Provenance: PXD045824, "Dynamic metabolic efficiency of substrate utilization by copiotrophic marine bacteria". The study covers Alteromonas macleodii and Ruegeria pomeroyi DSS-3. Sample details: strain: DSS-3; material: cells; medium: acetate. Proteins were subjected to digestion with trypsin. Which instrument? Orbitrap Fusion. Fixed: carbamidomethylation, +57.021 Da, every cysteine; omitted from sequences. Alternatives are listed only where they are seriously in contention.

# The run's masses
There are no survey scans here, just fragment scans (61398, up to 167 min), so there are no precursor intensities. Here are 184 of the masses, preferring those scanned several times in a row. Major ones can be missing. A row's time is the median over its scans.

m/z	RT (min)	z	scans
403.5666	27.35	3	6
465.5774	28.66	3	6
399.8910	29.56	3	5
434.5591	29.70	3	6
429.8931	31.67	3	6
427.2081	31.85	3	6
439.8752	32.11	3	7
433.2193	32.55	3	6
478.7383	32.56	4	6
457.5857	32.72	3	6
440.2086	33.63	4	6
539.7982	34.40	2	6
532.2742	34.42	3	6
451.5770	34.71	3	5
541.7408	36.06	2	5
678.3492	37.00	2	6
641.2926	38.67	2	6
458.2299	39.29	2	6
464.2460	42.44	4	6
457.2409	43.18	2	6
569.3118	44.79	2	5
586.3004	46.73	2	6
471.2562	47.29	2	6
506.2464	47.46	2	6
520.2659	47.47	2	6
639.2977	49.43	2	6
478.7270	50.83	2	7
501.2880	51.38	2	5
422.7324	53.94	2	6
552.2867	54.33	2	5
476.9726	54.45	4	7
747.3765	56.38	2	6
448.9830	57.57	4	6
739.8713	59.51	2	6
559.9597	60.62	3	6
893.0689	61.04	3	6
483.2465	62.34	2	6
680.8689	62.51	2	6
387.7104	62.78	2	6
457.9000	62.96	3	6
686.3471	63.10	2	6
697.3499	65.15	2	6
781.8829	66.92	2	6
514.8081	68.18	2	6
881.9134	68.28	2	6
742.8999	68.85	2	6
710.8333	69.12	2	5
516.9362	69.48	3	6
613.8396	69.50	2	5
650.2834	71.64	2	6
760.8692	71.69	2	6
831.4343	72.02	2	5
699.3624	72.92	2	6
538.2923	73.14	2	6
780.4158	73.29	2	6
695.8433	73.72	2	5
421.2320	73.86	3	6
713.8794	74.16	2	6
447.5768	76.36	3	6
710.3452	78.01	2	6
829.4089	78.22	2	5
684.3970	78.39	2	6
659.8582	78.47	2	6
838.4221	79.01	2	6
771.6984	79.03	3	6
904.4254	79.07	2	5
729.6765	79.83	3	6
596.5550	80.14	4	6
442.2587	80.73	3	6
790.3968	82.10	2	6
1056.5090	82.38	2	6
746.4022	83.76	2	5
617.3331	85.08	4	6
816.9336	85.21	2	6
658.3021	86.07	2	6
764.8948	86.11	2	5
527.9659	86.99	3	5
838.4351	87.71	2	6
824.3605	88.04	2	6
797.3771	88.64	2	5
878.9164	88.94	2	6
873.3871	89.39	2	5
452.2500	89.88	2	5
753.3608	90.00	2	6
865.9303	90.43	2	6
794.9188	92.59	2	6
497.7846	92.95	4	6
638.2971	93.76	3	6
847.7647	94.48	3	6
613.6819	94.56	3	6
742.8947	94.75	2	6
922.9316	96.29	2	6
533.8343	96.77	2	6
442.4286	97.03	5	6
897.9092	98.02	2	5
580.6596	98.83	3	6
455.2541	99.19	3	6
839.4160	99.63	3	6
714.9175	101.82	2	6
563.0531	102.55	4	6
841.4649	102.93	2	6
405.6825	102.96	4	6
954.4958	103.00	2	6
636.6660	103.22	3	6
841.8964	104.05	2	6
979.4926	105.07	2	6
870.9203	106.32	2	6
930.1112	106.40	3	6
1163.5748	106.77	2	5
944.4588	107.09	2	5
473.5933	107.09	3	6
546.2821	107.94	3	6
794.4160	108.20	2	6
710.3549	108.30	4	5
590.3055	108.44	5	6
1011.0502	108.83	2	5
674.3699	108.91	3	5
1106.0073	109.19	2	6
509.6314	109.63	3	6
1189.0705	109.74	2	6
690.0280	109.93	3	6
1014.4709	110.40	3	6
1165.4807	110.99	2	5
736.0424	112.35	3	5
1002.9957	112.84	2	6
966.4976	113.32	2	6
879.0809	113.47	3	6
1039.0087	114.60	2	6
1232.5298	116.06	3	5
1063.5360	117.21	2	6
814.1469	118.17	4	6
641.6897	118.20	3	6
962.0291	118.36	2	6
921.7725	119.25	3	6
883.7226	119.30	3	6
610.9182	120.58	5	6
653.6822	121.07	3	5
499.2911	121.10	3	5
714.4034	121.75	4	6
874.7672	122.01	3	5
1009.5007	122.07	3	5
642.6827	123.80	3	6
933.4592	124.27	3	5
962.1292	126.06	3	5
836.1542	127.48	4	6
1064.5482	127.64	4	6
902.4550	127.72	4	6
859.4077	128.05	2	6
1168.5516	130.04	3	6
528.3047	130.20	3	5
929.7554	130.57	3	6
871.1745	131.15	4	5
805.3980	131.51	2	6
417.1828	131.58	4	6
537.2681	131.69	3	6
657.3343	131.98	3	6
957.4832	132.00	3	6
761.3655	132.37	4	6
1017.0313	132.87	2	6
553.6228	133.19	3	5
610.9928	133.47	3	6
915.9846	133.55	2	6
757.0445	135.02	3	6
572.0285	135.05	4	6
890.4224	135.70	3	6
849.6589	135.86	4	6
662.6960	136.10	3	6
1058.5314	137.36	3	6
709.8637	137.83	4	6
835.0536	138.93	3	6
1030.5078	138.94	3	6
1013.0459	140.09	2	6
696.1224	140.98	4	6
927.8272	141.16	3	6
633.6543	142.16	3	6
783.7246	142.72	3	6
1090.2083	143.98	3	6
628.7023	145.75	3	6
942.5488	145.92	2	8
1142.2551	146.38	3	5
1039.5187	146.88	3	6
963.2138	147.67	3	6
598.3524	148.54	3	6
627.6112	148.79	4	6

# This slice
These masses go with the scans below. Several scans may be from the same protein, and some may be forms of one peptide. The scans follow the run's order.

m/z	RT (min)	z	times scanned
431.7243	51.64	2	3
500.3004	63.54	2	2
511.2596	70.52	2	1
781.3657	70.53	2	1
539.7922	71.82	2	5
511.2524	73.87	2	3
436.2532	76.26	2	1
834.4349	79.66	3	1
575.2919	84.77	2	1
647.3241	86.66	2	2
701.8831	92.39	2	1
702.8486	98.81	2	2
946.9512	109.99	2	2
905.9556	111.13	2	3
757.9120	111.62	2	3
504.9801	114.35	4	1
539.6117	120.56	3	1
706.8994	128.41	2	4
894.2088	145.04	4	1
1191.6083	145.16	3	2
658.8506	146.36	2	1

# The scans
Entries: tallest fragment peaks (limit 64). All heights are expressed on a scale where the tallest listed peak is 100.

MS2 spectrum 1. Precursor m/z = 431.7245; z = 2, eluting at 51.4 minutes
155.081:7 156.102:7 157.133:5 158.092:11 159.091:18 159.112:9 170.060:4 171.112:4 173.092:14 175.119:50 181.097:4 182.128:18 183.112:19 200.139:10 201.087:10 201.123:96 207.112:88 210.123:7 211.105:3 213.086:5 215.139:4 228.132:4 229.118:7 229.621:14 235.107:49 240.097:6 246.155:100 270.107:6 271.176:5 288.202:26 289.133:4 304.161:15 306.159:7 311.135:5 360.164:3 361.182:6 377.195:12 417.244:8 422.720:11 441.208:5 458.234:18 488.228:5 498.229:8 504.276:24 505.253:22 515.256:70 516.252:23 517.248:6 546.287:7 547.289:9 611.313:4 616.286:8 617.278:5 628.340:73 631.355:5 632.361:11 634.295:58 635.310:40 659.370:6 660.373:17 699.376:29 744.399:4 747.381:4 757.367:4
Explained peaks:
* 175.119 = y1
* 246.155 = y2
* 361.182 = y3
* 458.234 = y4
* 229.621 = y4²⁺
* 515.256 = y5
* 628.340 = y6
* 699.376 = y7
* 235.107 = b2
* 158.092 = y1-NH3
* 441.208 = y4-NH3
* 498.229 = y5-NH3
* 611.313 = y6-NH3
* 306.159 = y6-NH3²⁺
* 207.112 = a2
* 422.720 = precursor-H2O²⁺
* 155.081 = internal GP
* 171.112 = internal LG
* 213.086 = internal PD
* 270.107 = internal GPD
Leading candidate: YALGPDAR
P(correct): 99%
From: Toluene tolerance family protein (SPO3726, Q5LM38)

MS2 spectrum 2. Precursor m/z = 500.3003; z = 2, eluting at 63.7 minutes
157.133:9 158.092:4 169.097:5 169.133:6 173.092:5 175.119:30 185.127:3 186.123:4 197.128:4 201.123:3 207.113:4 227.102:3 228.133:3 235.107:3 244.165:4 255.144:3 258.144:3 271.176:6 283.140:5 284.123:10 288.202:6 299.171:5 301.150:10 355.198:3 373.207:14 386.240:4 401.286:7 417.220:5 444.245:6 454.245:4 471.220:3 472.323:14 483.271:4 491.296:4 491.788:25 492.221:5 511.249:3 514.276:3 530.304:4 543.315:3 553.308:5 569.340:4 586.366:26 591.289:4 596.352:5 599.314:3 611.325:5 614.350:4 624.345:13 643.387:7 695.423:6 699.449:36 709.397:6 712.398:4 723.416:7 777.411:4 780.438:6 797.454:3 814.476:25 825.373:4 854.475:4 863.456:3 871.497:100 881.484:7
Explained peaks:
* 175.119 = y1
* 288.202 = y2
* 401.286 = y3
* 472.323 = y4
* 586.366 = y5
* 699.449 = y6
* 814.476 = y7
* 871.497 = y8
* 186.123 = b2
* 301.150 = b3
* 599.314 = b6
* 712.398 = b7
* 158.092 = y1-NH3
* 271.176 = y2-NH3
* 569.340 = y5-NH3
* 797.454 = y7-NH3
* 854.475 = y8-NH3
* 169.097 = b2-NH3
* 283.140 = b3-H2O
* 284.123 = b3-NH3
* 511.249 = b5-NH3
* 491.296 = precursor-H2O²⁺
* 491.788 = precursor-NH3²⁺
* 157.133 = internal AL-CO
* 185.127 = internal AL
* 228.133 = internal LN
* 299.171 = internal LNA
Leading candidate: KGDLNALIR
P(correct): 99%
From: Toluene tolerance family protein (SPO3726, Q5LM38)

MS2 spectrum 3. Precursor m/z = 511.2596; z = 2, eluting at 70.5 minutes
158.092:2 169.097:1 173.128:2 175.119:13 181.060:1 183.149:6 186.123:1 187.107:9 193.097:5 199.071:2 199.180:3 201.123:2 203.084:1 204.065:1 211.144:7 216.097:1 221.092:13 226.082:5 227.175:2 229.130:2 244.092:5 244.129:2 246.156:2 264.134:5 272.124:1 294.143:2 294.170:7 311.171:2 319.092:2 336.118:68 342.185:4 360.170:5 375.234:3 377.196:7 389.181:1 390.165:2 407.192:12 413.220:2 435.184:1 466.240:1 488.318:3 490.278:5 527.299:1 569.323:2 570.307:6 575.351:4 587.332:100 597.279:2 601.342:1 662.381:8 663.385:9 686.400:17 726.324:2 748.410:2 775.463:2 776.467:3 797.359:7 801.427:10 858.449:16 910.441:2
Explained peaks:
* 175.119 = y1
* 246.156 = y2
* 377.196 = y3
* 490.278 = y4
* 587.332 = y5
* 294.170 = y5²⁺
* 686.400 = y6
* 801.427 = y7
* 858.449 = y8
* 221.092 = b2
* 336.118 = b3
* 435.184 = b4
* 158.092 = y1-NH3
* 229.130 = y2-NH3
* 360.170 = y3-NH3
* 570.307 = y5-NH3
* 193.097 = a2
* 407.192 = a4
* 183.149 = internal PI-CO
* 203.084 = internal MA
* 211.144 = internal PI
* 272.124 = internal GDV
* 342.185 = internal PIM
* 413.220 = internal PIMA
Leading candidate: YGDVPIMAR
P(correct): 99%
From: Toluene tolerance family protein (SPO3726, Q5LM38)
Apparently also in the isolation window: ENISSISLR, 2+, precursor 509.78. Ions: b2 244.092, y3 375.234, y4 488.318, y5 575.351, y6 662.381, y7 775.463

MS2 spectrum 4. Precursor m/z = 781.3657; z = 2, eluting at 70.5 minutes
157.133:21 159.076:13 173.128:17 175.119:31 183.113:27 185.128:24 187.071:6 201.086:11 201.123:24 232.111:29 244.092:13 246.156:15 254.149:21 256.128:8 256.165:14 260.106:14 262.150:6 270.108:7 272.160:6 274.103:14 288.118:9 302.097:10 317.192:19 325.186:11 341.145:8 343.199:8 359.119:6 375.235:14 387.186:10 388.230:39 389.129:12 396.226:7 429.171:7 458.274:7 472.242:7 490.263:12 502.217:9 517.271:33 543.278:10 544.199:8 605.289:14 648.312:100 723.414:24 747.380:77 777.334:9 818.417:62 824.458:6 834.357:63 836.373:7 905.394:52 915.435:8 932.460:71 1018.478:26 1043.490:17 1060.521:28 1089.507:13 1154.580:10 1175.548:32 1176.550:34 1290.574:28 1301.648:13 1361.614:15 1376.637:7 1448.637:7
Explained peaks:
* 175.119 = y1
* 246.156 = y2
* 317.192 = y3
* 388.230 = y4
* 517.271 = y5
* 648.312 = y6
* 747.380 = y7
* 818.417 = y8
* 932.460 = y9
* 1060.521 = y10
* 1175.548 = y11
* 1290.574 = y12
* 1361.614 = y13
* 1448.637 = y14
* 201.123 = b2
* 272.160 = b3
* 387.186 = b4
* 502.217 = b5
* 915.435 = y9-NH3
* 1043.490 = y10-NH3
* 183.113 = b2-H2O
* 254.149 = b3-H2O
* 173.128 = a2
* 159.076 = internal SA
* 187.071 = internal AD
* 201.086 = internal EA
* 244.092 = internal DQ
* 274.103 = internal SAD
* 302.097 = internal ADD
* 359.119 = internal DDQ
* 389.129 = internal SADD
* 429.171 = internal DQNA
Leading candidate: LSADDQNAVMEAAAR
P(correct): 99%
From: TRAP dicarboxylate transporter, DctP subunit, putative (SPO1721, Q5LSP4)
Apparently also in the isolation window: AIAESALAGGDDDISR, 2+, precursor 780.88. Ions: b2 185.128, b3 256.165, y2 262.150, y3 375.235, b5 472.242, y4 490.263, b6 543.278, y5 605.289, y7 777.334, y8 834.357, y9 905.394, y10 1018.478, y12 1176.550

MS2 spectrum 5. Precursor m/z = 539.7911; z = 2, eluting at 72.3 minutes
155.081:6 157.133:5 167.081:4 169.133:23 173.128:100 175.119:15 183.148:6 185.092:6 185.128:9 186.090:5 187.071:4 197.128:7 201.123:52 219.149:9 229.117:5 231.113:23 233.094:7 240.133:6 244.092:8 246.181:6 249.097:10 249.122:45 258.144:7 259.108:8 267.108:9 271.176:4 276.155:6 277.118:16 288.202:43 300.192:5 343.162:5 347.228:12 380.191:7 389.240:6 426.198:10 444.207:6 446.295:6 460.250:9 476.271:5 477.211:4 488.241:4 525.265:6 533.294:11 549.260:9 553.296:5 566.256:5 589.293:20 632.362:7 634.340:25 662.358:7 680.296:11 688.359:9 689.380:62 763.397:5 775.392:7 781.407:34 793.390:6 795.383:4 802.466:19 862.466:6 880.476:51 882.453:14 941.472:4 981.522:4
Explained peaks:
* 246.181 = y2
* 347.228 = y3
* 446.295 = y4
* 632.362 = y6
* 689.380 = y7
* 802.466 = y8
* 277.118 = b2
* 259.108 = b2-H2O
* 249.122 = a2
* 244.092 = internal GGE
* 300.192 = internal VTV
* 343.162 = internal GGEV
Leading candidate: EFIGGEVTVK
P(correct): 99%
From: Toluene tolerance family protein (SPO3726, Q5LM38)
Apparently also in the isolation window: EHIDANYSVEGDLR, 3+, precursor 539.92. Ions: y1 175.119, b2 267.108, y2 288.202, b3 380.191, y4 460.250, b5 566.256, y5 589.293, b6 680.296, y6 688.359, y7 775.392

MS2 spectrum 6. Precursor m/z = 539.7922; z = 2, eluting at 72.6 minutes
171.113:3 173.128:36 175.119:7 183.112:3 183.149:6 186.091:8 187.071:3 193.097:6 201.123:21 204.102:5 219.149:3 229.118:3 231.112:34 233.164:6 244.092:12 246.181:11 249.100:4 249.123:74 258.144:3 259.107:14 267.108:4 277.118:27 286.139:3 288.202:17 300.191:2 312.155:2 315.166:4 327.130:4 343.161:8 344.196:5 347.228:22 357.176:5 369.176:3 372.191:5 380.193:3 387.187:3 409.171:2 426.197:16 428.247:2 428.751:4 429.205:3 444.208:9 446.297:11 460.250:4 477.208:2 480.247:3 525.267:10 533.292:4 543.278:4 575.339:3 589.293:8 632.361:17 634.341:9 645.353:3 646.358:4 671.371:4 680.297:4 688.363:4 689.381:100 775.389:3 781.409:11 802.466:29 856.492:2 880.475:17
Same precursor as scan 5 and at about the same time. The peaks in common include scan 5's b2, y2, y3, y4, y6, y7 and y8.
Explained peaks:
* 246.181 = y2
* 347.228 = y3
* 446.297 = y4
* 575.339 = y5
* 632.361 = y6
* 689.381 = y7
* 802.466 = y8
* 277.118 = b2
* 671.371 = y7-H2O
* 259.107 = b2-H2O
* 372.191 = b3-H2O
* 249.123 = a2
* 171.113 = internal IG
* 173.128 = internal VT-CO
* 183.112 = internal VT-H2O
* 187.071 = internal GE
* 201.123 = internal VT
* 229.118 = internal EV
* 244.092 = internal GGE
* 286.139 = internal GEV
* 300.191 = internal VTV
* 343.161 = internal GGEV
* 357.176 = internal IGGE
* 387.187 = internal GEVT
Leading candidate: EFIGGEVTVK
P(correct): 99%
From: Toluene tolerance family protein (SPO3726, Q5LM38)
Apparently also in the isolation window: EHIDANYSVEGDLR, 3+, precursor 539.92. Ions: y1 175.119, b2 267.108, y2 288.202, b3 380.193, y4 460.250, y5 589.293, b6 680.297, y6 688.363, y7 775.389

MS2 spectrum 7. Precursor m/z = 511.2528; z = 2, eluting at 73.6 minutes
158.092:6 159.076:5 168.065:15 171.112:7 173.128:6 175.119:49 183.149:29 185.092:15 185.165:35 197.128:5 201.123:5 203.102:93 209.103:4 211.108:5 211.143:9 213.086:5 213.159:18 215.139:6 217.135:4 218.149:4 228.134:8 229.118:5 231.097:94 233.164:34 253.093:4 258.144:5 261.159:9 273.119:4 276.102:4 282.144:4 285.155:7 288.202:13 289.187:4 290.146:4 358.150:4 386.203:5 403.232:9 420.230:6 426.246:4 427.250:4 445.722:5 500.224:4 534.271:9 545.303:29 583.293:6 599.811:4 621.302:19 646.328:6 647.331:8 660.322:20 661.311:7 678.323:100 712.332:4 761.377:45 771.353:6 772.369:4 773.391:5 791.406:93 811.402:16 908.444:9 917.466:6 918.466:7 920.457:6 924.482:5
Explained peaks:
* 175.119 = y1
* 290.146 = y2
* 403.232 = y3
* 534.271 = y4
* 621.302 = y5
* 678.323 = y6
* 791.406 = y7
* 920.457 = y8
* 231.097 = b2
* 158.092 = y1-NH3
* 273.119 = y2-NH3
* 386.203 = y3-NH3
* 773.391 = y7-H2O
* 213.086 = b2-H2O
* 203.102 = a2
* 171.112 = internal IG
* 201.123 = internal LD-CO
* 229.118 = internal LD
* 258.144 = internal IGS
* 276.102 = internal GSM
Leading candidate: TEIGSMLDR
P(correct): 99%
From: Toluene tolerance family protein (SPO3726, Q5LM38)

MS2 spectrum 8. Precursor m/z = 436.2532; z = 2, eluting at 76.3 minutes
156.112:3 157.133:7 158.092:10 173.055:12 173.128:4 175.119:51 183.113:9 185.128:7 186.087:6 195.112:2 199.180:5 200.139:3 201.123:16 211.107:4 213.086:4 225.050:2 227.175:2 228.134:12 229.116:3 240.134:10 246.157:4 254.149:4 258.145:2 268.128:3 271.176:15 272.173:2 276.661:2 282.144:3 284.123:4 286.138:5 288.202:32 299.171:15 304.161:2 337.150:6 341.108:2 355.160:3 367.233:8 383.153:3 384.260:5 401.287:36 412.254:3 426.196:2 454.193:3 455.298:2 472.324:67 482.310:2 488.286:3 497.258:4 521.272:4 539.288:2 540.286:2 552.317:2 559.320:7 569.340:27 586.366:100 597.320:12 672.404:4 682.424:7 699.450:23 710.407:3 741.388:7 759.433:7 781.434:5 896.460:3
Against scan 2, this peptide measures about 128.09 Da lighter. The peaks in common include that scan's y1, y2, y3, y4, y5 and y6. Moved by the same mass: scan 2's b3 to 173.055 (b2 here).
Explained peaks:
* 175.119 = y1
* 288.202 = y2
* 401.287 = y3
* 472.324 = y4
* 586.366 = y5
* 699.450 = y6
* 173.055 = b2
* 286.138 = b3
* 158.092 = y1-NH3
* 271.176 = y2-NH3
* 384.260 = y3-NH3
* 455.298 = y4-NH3
* 569.340 = y5-NH3
* 682.424 = y6-NH3
* 268.128 = b3-H2O
* 383.153 = b4-NH3
* 454.193 = b5-NH3
* 258.145 = a3
* 157.133 = internal AL-CO
* 185.128 = internal AL
* 186.087 = internal NA
* 199.180 = internal LI-CO
* 200.139 = internal LN-CO
* 201.123 = internal DL-CO
* 227.175 = internal LI
* 228.134 = internal LN
* 229.116 = internal DL
* 299.171 = internal LNA
* 412.254 = internal LNAL
Leading candidate: GDLNALIR
P(correct): 98%
From: Toluene tolerance family protein (SPO3726, Q5LM38)

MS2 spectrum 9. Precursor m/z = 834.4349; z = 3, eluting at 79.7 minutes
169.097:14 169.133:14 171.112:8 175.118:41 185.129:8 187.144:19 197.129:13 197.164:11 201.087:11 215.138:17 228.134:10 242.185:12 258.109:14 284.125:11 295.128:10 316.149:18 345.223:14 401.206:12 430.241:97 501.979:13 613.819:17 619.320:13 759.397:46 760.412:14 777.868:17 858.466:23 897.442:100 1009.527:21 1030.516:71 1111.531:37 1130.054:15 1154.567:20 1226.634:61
Explained peaks: -
Leading candidate: no confident match

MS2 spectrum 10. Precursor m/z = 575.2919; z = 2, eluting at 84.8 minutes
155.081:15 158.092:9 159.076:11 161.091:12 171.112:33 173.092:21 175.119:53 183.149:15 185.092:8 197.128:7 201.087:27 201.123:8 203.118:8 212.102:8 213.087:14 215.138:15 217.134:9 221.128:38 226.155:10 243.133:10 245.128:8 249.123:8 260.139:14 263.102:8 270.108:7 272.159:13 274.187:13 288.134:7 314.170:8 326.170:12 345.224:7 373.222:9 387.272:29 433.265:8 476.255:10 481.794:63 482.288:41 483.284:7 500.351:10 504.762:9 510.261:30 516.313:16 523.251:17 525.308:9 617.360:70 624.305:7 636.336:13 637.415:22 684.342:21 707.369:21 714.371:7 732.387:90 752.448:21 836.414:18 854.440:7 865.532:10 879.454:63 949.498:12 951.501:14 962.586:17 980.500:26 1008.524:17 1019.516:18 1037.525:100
Explained peaks:
* 523.251 = y5
* 636.336 = y6
* 707.369 = y7
* 836.414 = y8
* 949.498 = y9
* 201.087 = b2
* 314.170 = b3
* 173.092 = a2
Leading candidate: AEIEALGGFDK
P(correct): 90%
From: VWA containing CoxE family protein (SPO2515, Q5LQH5)
Apparently also in the isolation window: IGTFDTELVR, 2+, precursor 575.81. Ions: b2 171.112, y1 175.119, b3 272.159, y2 274.187, y3 387.272, y4 516.313, y5 617.360, y6 732.387, y7 879.454, y8 980.500, y9 1037.525

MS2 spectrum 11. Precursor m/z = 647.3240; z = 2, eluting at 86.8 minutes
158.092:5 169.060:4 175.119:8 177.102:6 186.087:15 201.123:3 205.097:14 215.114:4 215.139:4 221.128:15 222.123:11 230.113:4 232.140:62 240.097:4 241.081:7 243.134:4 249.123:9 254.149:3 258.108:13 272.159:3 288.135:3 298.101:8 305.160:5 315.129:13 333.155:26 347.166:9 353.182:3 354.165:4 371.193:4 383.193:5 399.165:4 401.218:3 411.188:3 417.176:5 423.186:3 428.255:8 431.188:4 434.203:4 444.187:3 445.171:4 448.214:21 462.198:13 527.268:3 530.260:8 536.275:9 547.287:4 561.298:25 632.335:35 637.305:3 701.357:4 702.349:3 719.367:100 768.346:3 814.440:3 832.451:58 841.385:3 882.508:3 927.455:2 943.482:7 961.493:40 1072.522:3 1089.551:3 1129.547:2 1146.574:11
Explained peaks:
* 175.119 = y1
* 232.140 = y2
* 347.166 = y3
* 448.214 = y4
* 561.298 = y5
* 632.335 = y6
* 719.367 = y7
* 832.451 = y8
* 961.493 = y9
* 1089.551 = y10
* 1146.574 = y11
* 205.097 = b2
* 333.155 = b3
* 462.198 = b4
* 158.092 = y1-NH3
* 215.114 = y2-NH3
* 431.188 = y4-NH3
* 701.357 = y7-H2O
* 814.440 = y8-H2O
* 943.482 = y9-H2O
* 1072.522 = y10-NH3
* 536.275 = y10-H2O²⁺
* 1129.547 = y11-NH3
* 444.187 = b4-H2O
* 445.171 = b4-NH3
* 177.102 = a2
* 305.160 = a3
* 434.203 = a4
* 186.087 = internal GQ
* 201.123 = internal LS
* 215.139 = internal LT
* 230.113 = internal QE-CO
* 240.097 = internal QE-H2O
* 243.134 = internal EL
* 254.149 = internal LSA-H2O
* 258.108 = internal QE
* 272.159 = internal LSA
* 315.129 = internal GQE
* 353.182 = internal QEL-H2O
* 371.193 = internal QEL
Leading candidate: FGQELSALTDGR
P(correct): 99%
From: TRAP dicarboxylate transporter, DctP subunit, putative (SPO1721, Q5LSP4)

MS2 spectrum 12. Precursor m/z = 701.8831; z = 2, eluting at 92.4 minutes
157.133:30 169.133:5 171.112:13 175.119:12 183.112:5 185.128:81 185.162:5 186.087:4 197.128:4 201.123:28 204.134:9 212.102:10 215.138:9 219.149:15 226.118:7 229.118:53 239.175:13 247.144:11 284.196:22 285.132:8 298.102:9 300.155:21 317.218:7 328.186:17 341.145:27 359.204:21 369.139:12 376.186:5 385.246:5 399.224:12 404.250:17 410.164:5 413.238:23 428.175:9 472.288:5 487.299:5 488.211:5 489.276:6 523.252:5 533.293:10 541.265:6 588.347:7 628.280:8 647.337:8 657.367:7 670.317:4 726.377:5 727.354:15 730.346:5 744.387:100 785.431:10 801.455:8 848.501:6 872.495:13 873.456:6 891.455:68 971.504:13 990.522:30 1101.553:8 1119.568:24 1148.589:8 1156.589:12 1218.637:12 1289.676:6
Explained peaks:
* 204.134 = y2
* 317.218 = y3
* 404.250 = y4
* 533.293 = y5
* 647.337 = y6
* 744.387 = y7
* 891.455 = y8
* 990.522 = y9
* 1119.568 = y10
* 1218.637 = y11
* 1289.676 = y12
* 185.128 = b2
* 284.196 = b3
* 413.238 = b4
* 726.377 = y7-H2O
* 727.354 = y7-NH3
* 1101.553 = y10-H2O
* 157.133 = a2
* 385.246 = a4
* 171.112 = internal AV
* 183.112 = internal SL-H2O
* 201.123 = internal SL
* 212.102 = internal PN
* 219.149 = internal VF-CO
* 229.118 = internal VE
* 247.144 = internal VF
* 300.155 = internal AVE
* 328.186 = internal VEV
* 341.145 = internal PNE
* 376.186 = internal EVF
* 399.224 = internal AVEV
* 428.175 = internal PNES
* 488.211 = internal FPNE
* 541.265 = internal PNESL
Leading candidate: IAVEVFPNESLGK
P(correct): 99%
From: TRAP dicarboxylate transporter, DctP subunit, putative (SPO1721, Q5LSP4)
Apparently also in the isolation window: HFSAQGVPQGNEFIVNVTR, 3+, precursor 700.69. Ions: y1 175.119, b2 285.132, y4 489.276, y5 588.347, b6 628.280, y7 848.501

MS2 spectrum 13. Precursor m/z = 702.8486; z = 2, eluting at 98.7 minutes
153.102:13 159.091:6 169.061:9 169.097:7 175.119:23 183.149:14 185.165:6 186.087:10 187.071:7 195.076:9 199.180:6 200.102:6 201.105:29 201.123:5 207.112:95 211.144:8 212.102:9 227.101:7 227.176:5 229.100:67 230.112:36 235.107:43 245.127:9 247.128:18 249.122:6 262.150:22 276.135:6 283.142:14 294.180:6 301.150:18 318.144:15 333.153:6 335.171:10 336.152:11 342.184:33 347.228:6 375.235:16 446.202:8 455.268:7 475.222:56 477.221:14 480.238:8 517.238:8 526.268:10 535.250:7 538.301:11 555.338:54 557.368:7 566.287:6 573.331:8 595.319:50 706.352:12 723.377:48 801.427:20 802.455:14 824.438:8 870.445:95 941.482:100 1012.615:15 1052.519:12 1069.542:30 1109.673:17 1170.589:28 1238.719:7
Explained peaks:
* 175.119 = y1
* 262.150 = y2
* 375.235 = y3
* 538.301 = y4
* 595.319 = y5
* 723.377 = y6
* 870.445 = y7
* 941.482 = y8
* 1069.542 = y9
* 1170.589 = y10
* 235.107 = b2
* 336.152 = b3
* 535.250 = b5
* 245.127 = y2-NH3
* 706.352 = y6-NH3
* 1052.519 = y9-NH3
* 526.268 = y9-H2O²⁺
* 318.144 = b3-H2O
* 446.202 = b4-H2O
* 517.238 = b5-H2O
* 207.112 = a2
* 186.087 = internal QG
* 200.102 = internal QA
* 201.123 = internal IS
* 212.102 = internal TQ-H2O
* 230.112 = internal TQ
* 249.122 = internal FT
* 276.135 = internal FQ
* 283.142 = internal TQA-H2O
* 301.150 = internal TQA
* 333.153 = internal FQG
Leading candidate: SFTQAFQGYISR
P(correct): 99%
From: Toluene tolerance family protein (SPO3726, Q5LM38)

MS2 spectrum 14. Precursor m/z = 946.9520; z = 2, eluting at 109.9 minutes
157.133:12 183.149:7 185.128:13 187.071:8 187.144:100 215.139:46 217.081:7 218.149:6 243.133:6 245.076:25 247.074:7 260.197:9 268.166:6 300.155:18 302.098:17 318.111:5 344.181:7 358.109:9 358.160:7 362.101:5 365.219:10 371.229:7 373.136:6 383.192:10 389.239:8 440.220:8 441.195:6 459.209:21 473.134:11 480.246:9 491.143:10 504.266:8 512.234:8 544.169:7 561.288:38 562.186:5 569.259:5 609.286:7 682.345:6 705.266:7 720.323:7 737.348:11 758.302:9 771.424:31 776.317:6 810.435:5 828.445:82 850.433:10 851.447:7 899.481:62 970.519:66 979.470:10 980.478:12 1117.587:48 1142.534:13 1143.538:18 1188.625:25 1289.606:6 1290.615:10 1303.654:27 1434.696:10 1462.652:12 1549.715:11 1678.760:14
Explained peaks:
* 260.197 = y2
* 389.239 = y3
* 504.266 = y4
* 561.288 = y5
* 771.424 = y7
* 828.445 = y8
* 899.481 = y9
* 970.519 = y10
* 1117.587 = y11
* 1188.625 = y12
* 1303.654 = y13
* 1434.696 = y14
* 1549.715 = y15
* 1678.760 = y16
* 215.139 = b2
* 344.181 = b3
* 459.209 = b4
* 776.317 = b7
* 371.229 = y3-H2O
* 810.435 = y8-H2O
* 441.195 = b4-H2O
* 758.302 = b7-H2O
* 187.144 = a2
* 187.071 = internal DA
* 217.081 = internal ED-CO
* 243.133 = internal IE
* 245.076 = internal ED
* 247.074 = internal DM
* 268.166 = internal GPI
* 302.098 = internal GDE
* 318.111 = internal MDA
* 358.160 = internal IED
* 362.101 = internal DMD
* 383.192 = internal PIGD
* 491.143 = internal EDMD
* 512.234 = internal PIGDE
Leading candidate: TIEDMDAFAAGPIGDEIK
P(correct): 99%
From: TRAP dicarboxylate transporter, DctP subunit, putative (SPO1721, Q5LSP4)
Apparently also in the isolation window: IADEGDFYEIQEDFAK, 2+, precursor 945.42. Ions: b2 185.128, y2 218.149, b3 300.155, y3 365.219, y4 480.246, y5 609.286, y6 737.348, y7 850.433, y8 979.470, y9 1142.534, y10 1289.606

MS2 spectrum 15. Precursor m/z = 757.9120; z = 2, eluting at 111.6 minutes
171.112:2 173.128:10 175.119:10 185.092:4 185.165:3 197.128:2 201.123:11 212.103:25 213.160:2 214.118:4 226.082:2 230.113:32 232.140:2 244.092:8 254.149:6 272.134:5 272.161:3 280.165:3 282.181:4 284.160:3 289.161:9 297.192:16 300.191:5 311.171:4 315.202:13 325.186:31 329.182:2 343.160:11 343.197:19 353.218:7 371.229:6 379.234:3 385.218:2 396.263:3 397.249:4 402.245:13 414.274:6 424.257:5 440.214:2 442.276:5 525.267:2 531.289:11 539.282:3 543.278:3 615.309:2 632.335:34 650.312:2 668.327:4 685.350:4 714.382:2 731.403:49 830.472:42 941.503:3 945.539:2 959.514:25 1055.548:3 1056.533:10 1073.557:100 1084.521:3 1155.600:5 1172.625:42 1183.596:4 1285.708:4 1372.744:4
Explained peaks:
* 175.119 = y1
* 289.161 = y2
* 402.245 = y3
* 531.289 = y4
* 632.335 = y5
* 731.403 = y6
* 830.472 = y7
* 959.514 = y8
* 1073.557 = y9
* 1172.625 = y10
* 1285.708 = y11
* 1372.744 = y12
* 230.113 = b3
* 343.197 = b4
* 685.350 = b7
* 272.134 = y2-NH3
* 385.218 = y3-NH3
* 615.309 = y5-NH3
* 714.382 = y6-NH3
* 941.503 = y8-H2O
* 1055.548 = y9-H2O
* 1056.533 = y9-NH3
* 1155.600 = y10-NH3
* 212.103 = b3-H2O
* 325.186 = b4-H2O
* 424.257 = b5-H2O
* 539.282 = b6-NH3
* 668.327 = b7-NH3
* 315.202 = a4
* 173.128 = internal SL-CO
* 185.165 = internal LV-CO
* 201.123 = internal SL
* 213.160 = internal LV
* 214.118 = internal VN
* 226.082 = internal NE-H2O
* 244.092 = internal NE
* 254.149 = internal ASL-H2O
* 272.161 = internal ASL
* 282.181 = internal SLV-H2O
* 300.191 = internal SLV
* 343.160 = internal VNE
* 371.229 = internal ASLV
Leading candidate: AASLVNEVVTEINR
P(correct): 99%
From: Toluene tolerance family protein (SPO3726, Q5LM38)

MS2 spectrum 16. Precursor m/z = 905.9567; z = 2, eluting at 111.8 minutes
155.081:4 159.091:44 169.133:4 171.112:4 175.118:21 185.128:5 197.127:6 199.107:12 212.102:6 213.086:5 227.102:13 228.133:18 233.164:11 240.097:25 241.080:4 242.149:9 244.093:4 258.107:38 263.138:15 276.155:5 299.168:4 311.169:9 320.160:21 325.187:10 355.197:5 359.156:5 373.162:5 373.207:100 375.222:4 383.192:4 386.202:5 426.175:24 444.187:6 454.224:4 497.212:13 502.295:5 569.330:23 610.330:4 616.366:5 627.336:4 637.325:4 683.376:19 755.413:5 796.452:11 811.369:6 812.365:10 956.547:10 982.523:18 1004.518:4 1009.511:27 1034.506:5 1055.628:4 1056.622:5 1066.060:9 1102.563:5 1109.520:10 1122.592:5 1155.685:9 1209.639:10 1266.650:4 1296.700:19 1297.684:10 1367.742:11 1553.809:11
Explained peaks:
* 276.155 = y2
* 373.207 = y3
* 569.330 = y5
* 683.376 = y6
* 796.452 = y7
* 982.523 = y8
* 1209.639 = y10
* 1296.700 = y11
* 1367.742 = y12
* 1553.809 = y13
* 258.107 = b2
* 444.187 = b3
* 355.197 = y3-H2O
* 240.097 = b2-H2O
* 241.080 = b2-NH3
* 426.175 = b3-H2O
* 497.212 = b4-H2O
* 811.369 = b7-H2O
* 812.365 = b7-NH3
* 169.133 = internal PV-CO
* 197.127 = internal PV
* 199.107 = internal PE-CO
* 212.102 = internal NP
* 227.102 = internal PE
* 228.133 = internal NL
* 311.169 = internal NPV
* 325.187 = internal INP
* 386.202 = internal ASNL
* 159.091 = W immonium
Leading candidate: EQWASNLWINPVPEK
P(correct): 99%
From: VWA containing CoxE family protein (SPO2515, Q5LQH5)

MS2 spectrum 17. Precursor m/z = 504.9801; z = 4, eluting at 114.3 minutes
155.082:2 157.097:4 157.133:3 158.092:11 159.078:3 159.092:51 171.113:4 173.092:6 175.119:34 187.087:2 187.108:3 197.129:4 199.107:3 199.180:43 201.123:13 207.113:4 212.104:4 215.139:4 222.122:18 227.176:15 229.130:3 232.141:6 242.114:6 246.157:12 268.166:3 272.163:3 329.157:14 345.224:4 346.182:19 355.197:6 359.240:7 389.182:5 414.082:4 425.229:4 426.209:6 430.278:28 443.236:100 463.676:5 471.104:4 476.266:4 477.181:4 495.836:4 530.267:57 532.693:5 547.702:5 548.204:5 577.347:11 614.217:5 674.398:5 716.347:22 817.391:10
Explained peaks: -
Leading candidate: unassigned

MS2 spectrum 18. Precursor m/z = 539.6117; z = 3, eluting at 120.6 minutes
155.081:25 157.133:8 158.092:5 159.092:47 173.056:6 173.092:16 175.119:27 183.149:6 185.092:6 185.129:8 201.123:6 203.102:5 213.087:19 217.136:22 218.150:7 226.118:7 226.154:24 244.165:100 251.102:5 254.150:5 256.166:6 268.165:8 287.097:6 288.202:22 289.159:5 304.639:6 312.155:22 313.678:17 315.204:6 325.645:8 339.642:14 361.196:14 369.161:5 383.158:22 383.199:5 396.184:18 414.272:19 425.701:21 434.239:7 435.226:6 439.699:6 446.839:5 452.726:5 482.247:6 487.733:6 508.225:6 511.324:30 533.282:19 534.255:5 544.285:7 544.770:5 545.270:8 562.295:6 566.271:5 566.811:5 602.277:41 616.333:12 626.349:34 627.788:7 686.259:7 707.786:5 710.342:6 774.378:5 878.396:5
Explained peaks:
* 175.119 = y1
* 626.349 = y5
* 313.678 = y5²⁺
* 878.396 = b7
* 158.092 = y1-NH3
Leading candidate: (ac)-MSEFLDILTHGRR
P(correct): 90%
From: DNA-binding protein (ALFOR1_31211, A0A6T9XZI7, Alteromonas macleodii)

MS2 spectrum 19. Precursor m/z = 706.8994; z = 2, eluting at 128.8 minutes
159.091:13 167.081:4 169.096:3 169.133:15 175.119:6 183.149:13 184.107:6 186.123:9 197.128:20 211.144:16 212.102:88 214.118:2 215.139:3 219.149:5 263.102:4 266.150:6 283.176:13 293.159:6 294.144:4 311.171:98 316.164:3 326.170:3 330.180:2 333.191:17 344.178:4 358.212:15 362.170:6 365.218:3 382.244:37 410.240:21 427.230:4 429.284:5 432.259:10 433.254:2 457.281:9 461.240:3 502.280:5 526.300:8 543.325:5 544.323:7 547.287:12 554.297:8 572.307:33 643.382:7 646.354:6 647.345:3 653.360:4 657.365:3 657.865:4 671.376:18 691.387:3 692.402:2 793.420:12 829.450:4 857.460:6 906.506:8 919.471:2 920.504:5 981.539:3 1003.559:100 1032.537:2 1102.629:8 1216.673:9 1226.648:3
Explained peaks:
* 333.191 = y2
* 432.259 = y3
* 547.287 = y4
* 646.354 = y5
* 793.420 = y6
* 906.506 = y7
* 1003.559 = y8
* 502.280 = y8²⁺
* 1102.629 = y9
* 1216.673 = y10
* 657.365 = y11²⁺
* 197.128 = b2
* 311.171 = b3
* 410.240 = b4
* 981.539 = b9
* 316.164 = y2-NH3
* 293.159 = b3-H2O
* 294.144 = b3-NH3
* 169.133 = a2
* 283.176 = a3
* 382.244 = a4
* 183.149 = internal PL-CO
* 184.107 = internal PN-CO
* 186.123 = internal NV-CO
* 211.144 = internal PL
* 212.102 = internal PN
* 214.118 = internal NV
* 358.212 = internal PLF
* 362.170 = internal FVD
* 457.281 = internal VPLF
* 461.240 = internal FVDV
* 572.307 = internal PLFVD
* 671.376 = internal PLFVDV
* 159.091 = W immonium
* 657.865 = y11²⁺+i
Leading candidate: VPNVPLFVDVWK
P(correct): 99%
From: TRAP dicarboxylate transporter, DctP subunit, putative (SPO1721, Q5LSP4)

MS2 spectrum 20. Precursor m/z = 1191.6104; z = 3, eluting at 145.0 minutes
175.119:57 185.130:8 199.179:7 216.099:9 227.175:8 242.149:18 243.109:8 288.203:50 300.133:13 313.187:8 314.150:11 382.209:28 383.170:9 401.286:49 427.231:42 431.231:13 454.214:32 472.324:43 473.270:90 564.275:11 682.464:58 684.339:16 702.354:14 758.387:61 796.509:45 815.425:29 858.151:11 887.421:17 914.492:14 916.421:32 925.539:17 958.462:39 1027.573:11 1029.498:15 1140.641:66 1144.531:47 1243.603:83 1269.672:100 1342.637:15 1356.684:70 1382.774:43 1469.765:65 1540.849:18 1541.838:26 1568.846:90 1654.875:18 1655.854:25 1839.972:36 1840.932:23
Explained peaks:
* 175.119 = y1
* 288.203 = y2
* 401.286 = y3
* 472.324 = y4
* 682.464 = y6
* 796.509 = y7
* 925.539 = y8
* 1140.641 = y10
* 1269.672 = y11
* 1382.774 = y12
* 1540.849 = y14
* 1654.875 = y15
* 185.130 = b2
* 242.149 = b3
* 313.187 = b4
* 427.231 = b5
* 1342.637 = b14
* 564.275 = b7-NH3
* 216.099 = internal SQ
* 243.109 = internal QN
* 300.133 = internal QNG
* 454.214 = internal PGPMA
Leading candidate: ALGANPGPMAFSEVFTSLQNGTIESQENPLALIR
P(correct): 99%
From: TRAP dicarboxylate transporter, DctP subunit, putative (SPO1721, Q5LSP4)
Apparently also in the isolation window: ILSMVDGVVLLVDAAEGPMPQTK, 2+, precursor 1192.13. Ions: b2 227.175, y4 473.270, y7 758.387, y9 958.462, y10 1029.498, y11 1144.531, y12 1243.603, y13 1356.684, y14 1469.765

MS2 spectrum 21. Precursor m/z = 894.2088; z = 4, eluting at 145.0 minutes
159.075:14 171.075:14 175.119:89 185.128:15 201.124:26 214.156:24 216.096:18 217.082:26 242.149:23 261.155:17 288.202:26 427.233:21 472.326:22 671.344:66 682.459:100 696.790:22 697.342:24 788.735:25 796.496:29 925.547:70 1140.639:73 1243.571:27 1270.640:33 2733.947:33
Explained peaks:
* 175.119 = y1
* 288.202 = y2
* 472.326 = y4
* 682.459 = y6
* 796.496 = y7
* 925.547 = y8
* 1140.639 = y10
* 185.128 = b2
* 242.149 = b3
* 427.233 = b5
* 1243.571 = b13
* 214.156 = a3
* 159.075 = internal GT
* 201.124 = internal SL
* 216.096 = internal SQ
* 217.082 = internal SE
Leading candidate: ALGANPGPMAFSEVFTSLQNGTIESQENPLALIR at M+1
P(correct): 80%
Other candidates: ALGANPGPMAFSEVFTSLQN(deam)GTIESQENPLALIR 10%
Deamidation and a 13C precursor both add about 1 Da.
From: TRAP dicarboxylate transporter, DctP subunit, putative (SPO1721, Q5LSP4)

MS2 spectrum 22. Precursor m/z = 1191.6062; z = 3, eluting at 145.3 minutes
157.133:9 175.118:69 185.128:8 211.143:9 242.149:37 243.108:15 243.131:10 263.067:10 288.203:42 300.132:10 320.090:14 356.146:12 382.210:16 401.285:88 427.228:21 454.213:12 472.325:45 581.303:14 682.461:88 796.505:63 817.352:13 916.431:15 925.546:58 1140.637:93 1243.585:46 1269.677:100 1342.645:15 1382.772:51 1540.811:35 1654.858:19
The same precursor as scan 20 and at about the same time. Recurring here: that scan's y4, y6, y7, y8, y10, y11, y12 and y15.
Explained peaks:
* 175.118 = y1
* 288.203 = y2
* 401.285 = y3
* 472.325 = y4
* 682.461 = y6
* 796.505 = y7
* 925.546 = y8
* 1140.637 = y10
* 1269.677 = y11
* 1382.772 = y12
* 1654.858 = y15
* 185.128 = b2
* 242.149 = b3
* 427.228 = b5
* 581.303 = b7
* 1243.585 = b13
* 1342.645 = b14
* 157.133 = a2
* 211.143 = internal PL
* 243.108 = internal QN
* 300.132 = internal QNG
* 454.213 = internal PGPMA
Leading candidate: ALGANPGPMAFSEVFTSLQNGTIESQENPLALIR
P(correct): 99%
From: TRAP dicarboxylate transporter, DctP subunit, putative (SPO1721, Q5LSP4)

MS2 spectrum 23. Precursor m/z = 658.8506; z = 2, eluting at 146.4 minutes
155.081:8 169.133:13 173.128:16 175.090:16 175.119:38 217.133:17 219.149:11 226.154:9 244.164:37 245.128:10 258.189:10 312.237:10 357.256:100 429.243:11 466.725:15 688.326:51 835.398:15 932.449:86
Explained peaks: -
Leading candidate: no reliable match

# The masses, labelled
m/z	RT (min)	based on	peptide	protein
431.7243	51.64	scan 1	YALGPDAR	Toluene tolerance family protein (Q5LM38)
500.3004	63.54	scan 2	KGDLNALIR	Toluene tolerance family protein (Q5LM38)
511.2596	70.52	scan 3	YGDVPIMAR	Toluene tolerance family protein (Q5LM38)
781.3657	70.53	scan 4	LSADDQNAVMEAAAR	TRAP dicarboxylate transporter, DctP subunit, putative (Q5LSP4)
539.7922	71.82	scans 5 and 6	EFIGGEVTVK	Toluene tolerance family protein (Q5LM38)
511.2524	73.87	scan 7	TEIGSMLDR	Toluene tolerance family protein (Q5LM38)
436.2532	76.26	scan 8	GDLNALIR	Toluene tolerance family protein (Q5LM38)
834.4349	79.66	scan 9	not assigned	-
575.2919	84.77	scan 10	AEIEALGGFDK	VWA containing CoxE family protein (Q5LQH5)
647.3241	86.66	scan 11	FGQELSALTDGR	TRAP dicarboxylate transporter, DctP subunit, putative (Q5LSP4)
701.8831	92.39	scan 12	IAVEVFPNESLGK	TRAP dicarboxylate transporter, DctP subunit, putative (Q5LSP4)
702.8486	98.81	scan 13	SFTQAFQGYISR	Toluene tolerance family protein (Q5LM38)
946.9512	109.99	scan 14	TIEDMDAFAAGPIGDEIK	TRAP dicarboxylate transporter, DctP subunit, putative (Q5LSP4)
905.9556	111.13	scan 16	EQWASNLWINPVPEK	VWA containing CoxE family protein (Q5LQH5)
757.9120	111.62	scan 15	AASLVNEVVTEINR	Toluene tolerance family protein (Q5LM38)
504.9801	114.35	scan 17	not assigned	-
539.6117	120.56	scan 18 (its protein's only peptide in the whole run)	(ac)-MSEFLDILTHGRR	DNA-binding protein (A0A6T9XZI7) (rests on one peptide)
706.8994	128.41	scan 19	VPNVPLFVDVWK	TRAP dicarboxylate transporter, DctP subunit, putative (Q5LSP4)
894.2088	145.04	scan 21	ALGANPGPMAFSEVFTSLQNGTIESQENPLALIR at M+1 (uncertain)	TRAP dicarboxylate transporter, DctP subunit, putative (Q5LSP4)
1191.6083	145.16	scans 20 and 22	ALGANPGPMAFSEVFTSLQNGTIESQENPLALIR	TRAP dicarboxylate transporter, DctP subunit, putative (Q5LSP4)
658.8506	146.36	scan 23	not assigned	-

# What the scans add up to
- Scans 1, 2, 3, 5, 6, 7, 8, 13 and 15: 8 peptides of Toluene tolerance family protein (SPO3726, Q5LM38). These scans cover residues 36-49, 71-87, 96-107, 115-124, 178-186 and 188-196 of its 202 residues.
- Scans 4, 11, 12, 14, 19, 20, 21 and 22: 6 peptides of TRAP dicarboxylate transporter, DctP subunit, putative (SPO1721, Q5LSP4). These scans cover residues 65-89, 129-146, 187-232 and 265-279 of its 340 residues.
- Scans 10 and 16: 2 peptides of VWA containing CoxE family protein (SPO2515, Q5LQH5). These scans cover residues 102-112 and 344-358 of its 394 residues.